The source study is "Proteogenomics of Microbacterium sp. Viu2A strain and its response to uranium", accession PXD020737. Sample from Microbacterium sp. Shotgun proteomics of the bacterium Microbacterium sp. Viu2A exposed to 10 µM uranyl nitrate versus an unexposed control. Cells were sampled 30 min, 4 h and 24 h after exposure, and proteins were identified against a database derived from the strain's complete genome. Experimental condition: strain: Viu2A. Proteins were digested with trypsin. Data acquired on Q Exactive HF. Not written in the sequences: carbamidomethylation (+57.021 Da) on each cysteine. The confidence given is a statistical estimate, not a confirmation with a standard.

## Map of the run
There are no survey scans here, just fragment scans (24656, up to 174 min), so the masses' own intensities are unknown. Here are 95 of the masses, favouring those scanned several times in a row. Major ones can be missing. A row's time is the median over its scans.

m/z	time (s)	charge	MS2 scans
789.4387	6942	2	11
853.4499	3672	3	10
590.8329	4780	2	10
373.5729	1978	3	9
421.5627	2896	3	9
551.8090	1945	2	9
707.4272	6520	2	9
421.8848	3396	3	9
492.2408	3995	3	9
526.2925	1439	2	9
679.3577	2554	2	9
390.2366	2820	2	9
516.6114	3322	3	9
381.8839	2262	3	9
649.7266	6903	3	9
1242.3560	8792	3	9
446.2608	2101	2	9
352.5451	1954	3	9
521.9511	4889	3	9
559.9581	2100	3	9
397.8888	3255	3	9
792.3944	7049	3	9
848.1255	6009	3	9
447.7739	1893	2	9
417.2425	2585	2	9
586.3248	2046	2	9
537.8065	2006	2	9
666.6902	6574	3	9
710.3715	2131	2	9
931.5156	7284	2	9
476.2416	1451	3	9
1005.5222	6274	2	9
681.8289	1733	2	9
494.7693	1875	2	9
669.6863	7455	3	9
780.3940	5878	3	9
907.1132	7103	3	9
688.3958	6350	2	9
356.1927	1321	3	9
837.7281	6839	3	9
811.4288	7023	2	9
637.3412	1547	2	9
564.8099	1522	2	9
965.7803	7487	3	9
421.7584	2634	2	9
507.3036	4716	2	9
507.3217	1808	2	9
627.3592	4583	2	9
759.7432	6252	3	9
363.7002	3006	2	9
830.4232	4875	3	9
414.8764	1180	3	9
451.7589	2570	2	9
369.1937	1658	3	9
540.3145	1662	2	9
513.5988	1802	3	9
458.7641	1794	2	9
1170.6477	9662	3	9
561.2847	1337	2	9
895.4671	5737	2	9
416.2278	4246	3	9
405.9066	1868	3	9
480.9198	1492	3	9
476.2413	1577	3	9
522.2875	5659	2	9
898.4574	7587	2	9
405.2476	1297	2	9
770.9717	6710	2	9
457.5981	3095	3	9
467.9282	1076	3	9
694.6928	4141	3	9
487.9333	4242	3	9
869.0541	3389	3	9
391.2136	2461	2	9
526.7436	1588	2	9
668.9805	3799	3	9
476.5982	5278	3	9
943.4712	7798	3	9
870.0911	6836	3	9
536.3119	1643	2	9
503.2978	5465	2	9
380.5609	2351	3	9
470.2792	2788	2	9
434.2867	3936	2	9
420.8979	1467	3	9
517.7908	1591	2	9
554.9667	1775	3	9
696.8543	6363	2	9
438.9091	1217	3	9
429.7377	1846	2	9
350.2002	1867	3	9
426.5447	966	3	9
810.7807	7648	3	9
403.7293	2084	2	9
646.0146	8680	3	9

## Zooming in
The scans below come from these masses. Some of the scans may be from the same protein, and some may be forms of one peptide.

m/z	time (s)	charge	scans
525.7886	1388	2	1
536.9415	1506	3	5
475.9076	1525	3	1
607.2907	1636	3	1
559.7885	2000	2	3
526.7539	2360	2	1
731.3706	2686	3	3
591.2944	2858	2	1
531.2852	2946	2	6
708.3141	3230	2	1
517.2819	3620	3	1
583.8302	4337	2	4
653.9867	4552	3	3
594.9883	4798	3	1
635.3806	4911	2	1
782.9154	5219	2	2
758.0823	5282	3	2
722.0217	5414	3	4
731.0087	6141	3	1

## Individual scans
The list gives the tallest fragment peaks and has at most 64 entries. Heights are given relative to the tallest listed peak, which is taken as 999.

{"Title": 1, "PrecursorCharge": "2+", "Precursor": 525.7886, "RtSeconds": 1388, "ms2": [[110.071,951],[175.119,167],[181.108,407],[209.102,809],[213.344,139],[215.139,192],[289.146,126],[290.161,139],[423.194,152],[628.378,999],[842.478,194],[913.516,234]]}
Suggested sequence: HAVDPSVVAR
Assignment confidence: fairly confident
Protein: 5-oxoprolinase/urea amidolyase family protein (F6W70_11615, A0AAD3ZY50, Microbacterium maritypicum)
Peak annotations: 110.071 H immonium; 175.119 y(1); 181.108 a(2); 209.102 b(2); 290.161 b(3)-18; 423.194 b(4); 628.378 y(6); 842.478 y(8); 913.516 y(9)

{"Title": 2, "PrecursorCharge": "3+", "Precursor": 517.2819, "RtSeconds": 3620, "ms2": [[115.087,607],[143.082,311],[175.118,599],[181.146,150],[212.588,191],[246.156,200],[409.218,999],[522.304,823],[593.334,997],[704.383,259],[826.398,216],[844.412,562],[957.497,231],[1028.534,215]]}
Suggested sequence: AAELRDTSLAIYAR
Assignment confidence: confident
Protein: Phosphoribosylaminoimidazole-succinocarboxamide synthase (purC, A0A4Y4B7G7, Microbacterium maritypicum)
Peak annotations: 115.087 a(2); 143.082 b(2); 175.118 y(1); 246.156 y(2); 409.218 y(3); 522.304 y(4); 593.334 y(5); 704.383 y(12)^2+; 826.398 b(8)-18; 844.412 b(8); 957.497 b(9); 1028.534 b(10)

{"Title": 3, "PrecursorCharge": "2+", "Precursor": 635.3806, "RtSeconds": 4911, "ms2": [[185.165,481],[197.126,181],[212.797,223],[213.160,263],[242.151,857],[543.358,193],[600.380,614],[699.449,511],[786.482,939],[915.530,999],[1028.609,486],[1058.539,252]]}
Suggested sequence: AAVLESVGGVVLR
Assignment confidence: confident
Protein: 5-oxoprolinase/urea amidolyase family protein (F6W70_11615, A0AAD3ZY50, Microbacterium maritypicum)
Peak annotations: 185.165 int. VL-28; 213.160 int. VL; 242.151 b(3); 543.358 y(5); 600.380 y(6); 699.449 y(7); 786.482 y(8); 915.530 y(9); 1028.609 y(10)

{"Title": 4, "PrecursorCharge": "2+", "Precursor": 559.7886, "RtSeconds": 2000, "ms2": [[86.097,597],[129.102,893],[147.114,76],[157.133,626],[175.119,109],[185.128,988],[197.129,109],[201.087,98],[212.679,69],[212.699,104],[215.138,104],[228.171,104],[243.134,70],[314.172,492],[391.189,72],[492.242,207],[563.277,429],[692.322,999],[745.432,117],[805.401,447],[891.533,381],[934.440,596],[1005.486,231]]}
Suggested sequence: LAEIEATSER
Assignment confidence: confident
Protein: DUF3071 domain-containing protein (F6W70_08880, A0AAD3X8H6, Microbacterium maritypicum)
Peak annotations: 86.097 L/I immonium; 157.133 a(2); 175.119 y(1); 185.128 b(2); 201.087 int. AE; 215.138 int. EI-28; 243.134 int. EI; 314.172 b(3); 391.189 y(3); 492.242 y(4); 563.277 y(5); 692.322 y(6); 805.401 y(7); 934.440 y(8); 1005.486 y(9)

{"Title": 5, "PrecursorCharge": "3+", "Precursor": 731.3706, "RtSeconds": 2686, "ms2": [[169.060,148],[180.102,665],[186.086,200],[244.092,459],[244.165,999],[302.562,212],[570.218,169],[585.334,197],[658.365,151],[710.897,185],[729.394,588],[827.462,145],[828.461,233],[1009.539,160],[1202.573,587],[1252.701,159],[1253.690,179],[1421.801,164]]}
Suggested sequence: ANQDQNTPAPAEKELAQAAPK
Assignment confidence: fairly confident
Protein: Asp23/Gls24 family envelope stress response protein (F6W70_00595, A0AAD3ZZ12, Microbacterium maritypicum)
Peak annotations: 169.060 b(2)-17; 186.086 b(2); 244.165 y(2); 585.334 y(6); 710.897 y(14)^2+; 827.462 y(8); 1252.701 y(12)

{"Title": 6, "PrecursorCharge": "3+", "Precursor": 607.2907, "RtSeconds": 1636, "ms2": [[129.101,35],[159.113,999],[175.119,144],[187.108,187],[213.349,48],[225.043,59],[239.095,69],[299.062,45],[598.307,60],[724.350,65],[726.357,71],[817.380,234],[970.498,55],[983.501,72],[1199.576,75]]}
Suggested sequence: SVGEFTSEEKQAQSHR
Assignment confidence: fairly confident
Protein: dITP/XTP pyrophosphatase (rdgB, A0AAJ6AQM4, Microbacterium maritypicum)
Peak annotations: 159.113 a(2); 175.119 y(1); 187.108 b(2); 598.307 y(5); 724.350 y(12)^2+; 726.357 y(6); 817.380 y(14)^2+; 983.501 y(8); 1199.576 y(10)

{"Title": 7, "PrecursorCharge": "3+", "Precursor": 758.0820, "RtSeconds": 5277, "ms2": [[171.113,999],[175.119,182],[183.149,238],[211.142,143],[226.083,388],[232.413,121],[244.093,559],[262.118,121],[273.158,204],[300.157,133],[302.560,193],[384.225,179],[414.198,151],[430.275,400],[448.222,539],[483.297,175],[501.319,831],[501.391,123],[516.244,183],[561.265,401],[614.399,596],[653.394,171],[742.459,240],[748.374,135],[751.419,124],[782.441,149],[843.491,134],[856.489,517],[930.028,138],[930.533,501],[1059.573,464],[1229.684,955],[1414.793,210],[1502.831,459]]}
Suggested sequence: AVENFPISGKGLESTQIAALAR
Assignment confidence: confident
Protein: Fumarate hydratase class II (fumC, A0AAD3X3T4, Microbacterium maritypicum)
Peak annotations: 171.113 b(2); 175.119 y(1); 183.149 int. PI-28; 211.142 int. PI; 226.083 int. EN-18; 244.093 int. EN; 262.118 int. NF; 273.158 int. SGK; 300.157 b(3); 384.225 int. QIAA; 414.198 b(4); 430.275 y(4); 501.319 y(5); 561.265 b(5); 614.399 y(6); 742.459 y(7); 751.419 y(15)^2+; 843.491 y(8); 856.489 y(17)^2+; 930.028 y(18)^2+; 930.533 y(9); 1059.573 y(10); 1229.684 y(12); 1414.793 y(14)

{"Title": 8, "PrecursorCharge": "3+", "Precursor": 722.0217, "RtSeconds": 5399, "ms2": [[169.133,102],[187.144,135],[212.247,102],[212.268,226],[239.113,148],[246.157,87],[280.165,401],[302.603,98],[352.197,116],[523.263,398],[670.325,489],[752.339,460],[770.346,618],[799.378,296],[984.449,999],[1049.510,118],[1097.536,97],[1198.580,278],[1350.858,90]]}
Suggested sequence: THLMDATPVTLGQEFGGYAR
Assignment confidence: confident
Protein: Fumarate hydratase class II (fumC, A0AAD3X3T4, Microbacterium maritypicum)
Peak annotations: 239.113 b(2); 246.157 y(2); 352.197 b(3); 523.263 y(5); 670.325 y(6); 752.339 b(7)-18; 770.346 b(7); 799.378 y(7); 984.449 y(9); 1049.510 b(10)-18; 1097.536 y(10); 1198.580 y(11)

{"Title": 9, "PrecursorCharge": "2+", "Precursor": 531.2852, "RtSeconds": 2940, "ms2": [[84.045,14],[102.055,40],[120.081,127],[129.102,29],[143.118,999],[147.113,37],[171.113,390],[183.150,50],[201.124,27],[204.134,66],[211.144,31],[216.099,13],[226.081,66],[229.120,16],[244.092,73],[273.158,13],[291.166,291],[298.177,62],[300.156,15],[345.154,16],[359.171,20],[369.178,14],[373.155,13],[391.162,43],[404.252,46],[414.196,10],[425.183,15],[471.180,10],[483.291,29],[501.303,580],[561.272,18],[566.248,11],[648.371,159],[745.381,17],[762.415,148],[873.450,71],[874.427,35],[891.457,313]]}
Compared with scan 7, this peptide measures about 1210.67 Da lighter. Shared peaks include scan 7's b(2), b(3), b(4) and b(5).
Suggested sequence: AVENFPISGK
Assignment confidence: confident
Protein: Fumarate hydratase class II (fumC, A0AAD3X3T4, Microbacterium maritypicum)
Peak annotations: 84.045 E-18 immonium; 102.055 E immonium; 120.081 F immonium; 129.102 y(1)-18; 143.118 a(2); 147.113 y(1); 171.113 b(2); 183.150 int. PI-28; 201.124 int. IS; 204.134 y(2); 211.144 int. PI; 216.099 int. EN-28; 226.081 int. EN-18; 229.120 int. VE; 244.092 int. EN; 273.158 y(3)-18; 291.166 y(3); 298.177 int. PIS; 300.156 b(3); 359.171 int. NFP; 391.162 int. ENF; 404.252 y(4); 414.196 b(4); 483.291 y(5)-18; 501.303 y(5); 561.272 b(5); 648.371 y(6); 745.381 y(7)-17; 762.415 y(7); 873.450 y(8)-18; 874.427 y(8)-17; 891.457 y(8)

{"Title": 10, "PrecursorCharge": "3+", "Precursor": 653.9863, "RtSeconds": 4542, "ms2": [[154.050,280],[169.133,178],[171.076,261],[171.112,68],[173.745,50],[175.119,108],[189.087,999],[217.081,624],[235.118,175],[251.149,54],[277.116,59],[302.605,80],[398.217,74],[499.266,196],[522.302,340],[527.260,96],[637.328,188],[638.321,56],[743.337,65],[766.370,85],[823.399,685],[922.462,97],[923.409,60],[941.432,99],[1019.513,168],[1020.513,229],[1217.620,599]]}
Suggested sequence: SEEFLHPTPVGEDTFVR
Assignment confidence: confident
Protein: Proline--tRNA ligase (NMQ05_10590, A0ACD4B1R3, Microbacterium maritypicum)
Peak annotations: 175.119 y(1); 189.087 a(2); 217.081 b(2); 235.118 int. HP; 251.149 int. LH; 277.116 int. EF; 398.217 int. FLH; 522.302 y(4); 527.260 int. EFLH; 637.328 y(5); 743.337 b(6); 766.370 y(6); 823.399 y(7); 922.462 y(8); 941.432 b(8); 1019.513 y(9); 1217.620 y(11)

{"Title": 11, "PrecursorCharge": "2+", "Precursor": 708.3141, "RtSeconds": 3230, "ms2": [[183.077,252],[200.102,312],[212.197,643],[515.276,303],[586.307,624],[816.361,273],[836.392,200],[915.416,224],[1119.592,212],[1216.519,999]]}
Suggested sequence: AQGEDVDDAPWGR
Assignment confidence: fairly confident
Protein: NAD(P)/FAD-dependent oxidoreductase (F6W70_16345, A0AAD3ZX27, Microbacterium maritypicum)
Peak annotations: 183.077 b(2)-17; 200.102 b(2); 586.307 y(5); 816.361 y(7); 1216.519 y(11)

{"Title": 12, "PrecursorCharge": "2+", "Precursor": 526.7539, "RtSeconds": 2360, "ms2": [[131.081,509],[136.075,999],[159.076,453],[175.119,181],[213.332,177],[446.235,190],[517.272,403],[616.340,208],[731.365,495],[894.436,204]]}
Suggested sequence: SAYDVAVGDR
Assignment confidence: confident
Protein: dUTP diphosphatase (dut, A0ACD4BAU4, Microbacterium maritypicum)
Peak annotations: 131.081 a(2); 136.075 Y immonium; 159.076 b(2); 175.119 y(1); 446.235 y(4); 517.272 y(5); 616.340 y(6); 731.365 y(7); 894.436 y(8)

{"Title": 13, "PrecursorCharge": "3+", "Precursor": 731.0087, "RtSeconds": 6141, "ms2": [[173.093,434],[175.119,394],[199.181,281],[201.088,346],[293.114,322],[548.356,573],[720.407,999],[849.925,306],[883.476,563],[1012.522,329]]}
Suggested sequence: EAYEATGRWDEYGDLLFR
Assignment confidence: fairly confident
Protein: Proline--tRNA ligase (NMQ05_10590, A0ACD4B1R3, Microbacterium maritypicum)
Peak annotations: 173.093 a(2); 175.119 y(1); 201.088 b(2); 293.114 int. YE; 548.356 y(4); 720.407 y(6); 849.925 y(14)^2+; 883.476 y(7); 1012.522 y(8)

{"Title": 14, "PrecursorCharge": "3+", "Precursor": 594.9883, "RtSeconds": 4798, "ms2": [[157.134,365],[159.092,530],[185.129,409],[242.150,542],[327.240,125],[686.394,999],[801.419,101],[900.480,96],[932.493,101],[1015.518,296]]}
Suggested sequence: IAGLWAGVDVDPAKGTGR
Assignment confidence: fairly confident
Protein: ornithine aminotransferase (rocD, A0A4Y4BBV9, Microbacterium maritypicum)
Peak annotations: 157.134 a(2); 159.092 W immonium; 185.129 b(2); 242.150 b(3); 686.394 y(7); 801.419 y(8); 900.480 y(9); 1015.518 y(10)

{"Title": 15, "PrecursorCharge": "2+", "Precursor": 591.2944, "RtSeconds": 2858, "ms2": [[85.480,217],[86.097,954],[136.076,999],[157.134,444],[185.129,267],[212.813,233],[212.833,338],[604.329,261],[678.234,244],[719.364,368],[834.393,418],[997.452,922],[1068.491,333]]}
Suggested sequence: LAYDDSGVSVR
Assignment confidence: confident
Protein: FAD-dependent oxidoreductase (NMQ05_01280, A0ACD4B6F0, Microbacterium maritypicum)
Peak annotations: 86.097 L/I immonium; 136.076 Y immonium; 157.134 a(2); 185.129 b(2); 719.364 y(7); 834.393 y(8); 997.452 y(9); 1068.491 y(10)

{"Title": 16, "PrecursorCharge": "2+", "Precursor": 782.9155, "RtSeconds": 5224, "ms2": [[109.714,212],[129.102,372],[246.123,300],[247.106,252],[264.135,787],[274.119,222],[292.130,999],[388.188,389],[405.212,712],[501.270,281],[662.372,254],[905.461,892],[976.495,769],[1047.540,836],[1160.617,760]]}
Suggested sequence: QYILAAGADLSDISK
Assignment confidence: fairly confident
Protein: 3-hydroxyacyl-CoA dehydrogenase (MLI01_19590, A0A4Y4B9V7, Microbacterium maritypicum)
Peak annotations: 129.102 y(1)-18; 264.135 a(2); 274.119 b(2)-18; 292.130 b(2); 388.188 b(3)-17; 405.212 b(3); 501.270 b(4)-17; 662.372 y(6); 905.461 y(9); 976.495 y(10); 1047.540 y(11); 1160.617 y(12)

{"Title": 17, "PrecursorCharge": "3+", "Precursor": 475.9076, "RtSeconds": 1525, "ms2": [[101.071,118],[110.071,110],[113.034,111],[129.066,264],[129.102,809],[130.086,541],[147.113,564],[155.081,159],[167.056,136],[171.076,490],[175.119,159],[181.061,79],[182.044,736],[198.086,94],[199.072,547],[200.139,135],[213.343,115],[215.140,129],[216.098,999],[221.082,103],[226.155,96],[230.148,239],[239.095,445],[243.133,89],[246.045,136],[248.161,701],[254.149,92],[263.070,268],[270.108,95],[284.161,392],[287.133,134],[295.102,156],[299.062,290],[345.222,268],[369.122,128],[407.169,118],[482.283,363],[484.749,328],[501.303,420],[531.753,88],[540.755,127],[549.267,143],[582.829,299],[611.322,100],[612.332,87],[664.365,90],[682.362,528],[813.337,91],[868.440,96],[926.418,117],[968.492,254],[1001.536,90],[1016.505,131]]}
Suggested sequence: TNIETGQAEHGLR
Assignment confidence: confident
Protein: DUF1684 domain-containing protein (PWF71_17405, A0AAJ5VB95, Microbacterium maritypicum)
Peak annotations: 101.071 Q immonium; 110.071 H immonium; 175.119 y(1); 198.086 b(2)-18; 199.072 b(2)-17; 216.098 b(2); 287.133 int. TGQ; 345.222 y(3); 482.283 y(4); 484.749 y(9)^2+; 540.755 y(10)-17^2+; 549.267 y(10)^2+; 611.322 y(5); 682.362 y(6); 926.418 b(9)-18; 968.492 y(9)

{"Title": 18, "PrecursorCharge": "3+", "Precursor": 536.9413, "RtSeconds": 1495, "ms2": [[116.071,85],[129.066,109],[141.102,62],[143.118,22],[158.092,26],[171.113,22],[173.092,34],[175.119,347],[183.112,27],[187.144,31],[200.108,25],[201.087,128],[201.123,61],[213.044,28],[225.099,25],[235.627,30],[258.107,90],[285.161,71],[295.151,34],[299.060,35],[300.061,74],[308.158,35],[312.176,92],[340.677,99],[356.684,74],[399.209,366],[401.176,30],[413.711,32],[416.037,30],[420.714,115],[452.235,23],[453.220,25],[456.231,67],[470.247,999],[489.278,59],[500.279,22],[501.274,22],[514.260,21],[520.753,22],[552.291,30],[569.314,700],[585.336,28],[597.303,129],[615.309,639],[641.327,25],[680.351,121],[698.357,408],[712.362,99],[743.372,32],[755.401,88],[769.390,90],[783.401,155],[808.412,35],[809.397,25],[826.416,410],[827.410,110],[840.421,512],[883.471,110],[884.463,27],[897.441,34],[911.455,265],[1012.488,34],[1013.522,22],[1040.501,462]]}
Suggested sequence: TLREDPAGAEVASHR
Assignment confidence: confident
Protein: Proline--tRNA ligase (NMQ05_10590, A0ACD4B1R3, Microbacterium maritypicum)
Peak annotations: 129.066 int. AG; 143.118 int. VA-28; 158.092 y(1)-17; 171.113 int. VA; 173.092 int. AE-28; 175.119 y(1); 187.144 a(2); 200.108 y(3)^2+; 201.087 int. AE; 225.099 int. SH; 235.627 y(4)^2+; 258.107 int. GAE; 285.161 y(5)^2+; 295.151 y(2)-17; 308.158 b(5)^2+; 312.176 y(2); 340.677 y(6)-18^2+; 356.684 b(6)^2+; 399.209 y(3); 401.176 int. RED; 413.711 y(8)^2+; 420.714 b(8)^2+; 452.235 y(4)-18; 453.220 y(4)-17; 456.231 b(9)^2+; 470.247 y(4); 500.279 b(4); 514.260 int. LRED; 520.753 b(10)^2+; 552.291 y(5)-17; 569.314 y(5); 597.303 b(5)-18; 615.309 b(5); 680.351 y(6)-18; 698.357 y(6); 712.362 b(6); 755.401 a(7); 769.390 y(7); 783.401 b(7); 808.412 y(8)-18; 826.416 y(8); 840.421 b(8); 911.455 b(9); 1040.501 b(10)

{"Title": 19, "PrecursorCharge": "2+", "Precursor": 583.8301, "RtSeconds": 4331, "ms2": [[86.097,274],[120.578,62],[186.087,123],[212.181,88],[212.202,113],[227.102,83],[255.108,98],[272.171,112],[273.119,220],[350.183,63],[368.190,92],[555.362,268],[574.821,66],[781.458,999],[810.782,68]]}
Suggested sequence: QGSLPEGLIPR
Assignment confidence: confident
Protein: DUF3071 domain-containing protein (F6W70_08880, A0AAD3X8H6, Microbacterium maritypicum)
Peak annotations: 86.097 L/I immonium; 186.087 b(2); 227.102 int. PE; 255.108 b(3)-18; 272.171 y(2); 273.119 b(3); 368.190 b(4)-18; 555.362 y(5); 574.821 prec-18^2+; 781.458 y(7)

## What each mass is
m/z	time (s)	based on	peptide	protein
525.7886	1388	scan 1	HAVDPSVVAR	5-oxoprolinase/urea amidolyase family protein (A0AAD3ZY50)
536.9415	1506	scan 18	TLREDPAGAEVASHR	Proline--tRNA ligase (A0ACD4B1R3)
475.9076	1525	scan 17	TNIETGQAEHGLR	DUF1684 domain-containing protein (A0AAJ5VB95)
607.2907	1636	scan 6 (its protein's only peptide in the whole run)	SVGEFTSEEKQAQSHR	rdgB (rests on one peptide)
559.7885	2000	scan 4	LAEIEATSER	DUF3071 domain-containing protein (A0AAD3X8H6)
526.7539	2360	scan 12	SAYDVAVGDR	dut
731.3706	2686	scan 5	ANQDQNTPAPAEKELAQAAPK	Asp23/Gls24 family envelope stress response protein (A0AAD3ZZ12)
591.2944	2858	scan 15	LAYDDSGVSVR	FAD-dependent oxidoreductase (A0ACD4B6F0)
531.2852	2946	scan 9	AVENFPISGK	fumC
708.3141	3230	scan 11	AQGEDVDDAPWGR	NAD(P)/FAD-dependent oxidoreductase (A0AAD3ZX27)
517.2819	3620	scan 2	AAELRDTSLAIYAR	purC
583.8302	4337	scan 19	QGSLPEGLIPR	DUF3071 domain-containing protein (A0AAD3X8H6)
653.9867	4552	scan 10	SEEFLHPTPVGEDTFVR	Proline--tRNA ligase (A0ACD4B1R3)
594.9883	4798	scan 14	IAGLWAGVDVDPAKGTGR	rocD
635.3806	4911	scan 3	AAVLESVGGVVLR	5-oxoprolinase/urea amidolyase family protein (A0AAD3ZY50)
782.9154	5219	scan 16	QYILAAGADLSDISK	3-hydroxyacyl-CoA dehydrogenase (A0A4Y4B9V7)
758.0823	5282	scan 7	AVENFPISGKGLESTQIAALAR	fumC
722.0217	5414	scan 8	THLMDATPVTLGQEFGGYAR	fumC
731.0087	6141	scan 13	EAYEATGRWDEYGDLLFR	Proline--tRNA ligase (A0ACD4B1R3)

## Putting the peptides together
- Scans 1 and 3: 2 peptides of 5-oxoprolinase/urea amidolyase family protein (F6W70_11615, A0AAD3ZY50, Microbacterium maritypicum). These scans cover residues 297-309 and 406-415 of its 539 residues.
- Scans 4 and 19: 2 peptides of DUF3071 domain-containing protein (F6W70_08880, A0AAD3X8H6, Microbacterium maritypicum). These scans cover residues 126-135 and 184-194 of its 349 residues.
- Scans 7, 8 and 9: 3 peptides of Fumarate hydratase class II (fumC, A0AAD3X3T4, Microbacterium maritypicum). These scans cover residues 31-52 and 183-202 of its 464 residues.
- Scans 10, 13 and 18: 3 peptides of Proline--tRNA ligase (NMQ05_10590, A0ACD4B1R3, Microbacterium maritypicum). These scans cover residues 12-26, 80-97 and 209-225 of its 585 residues.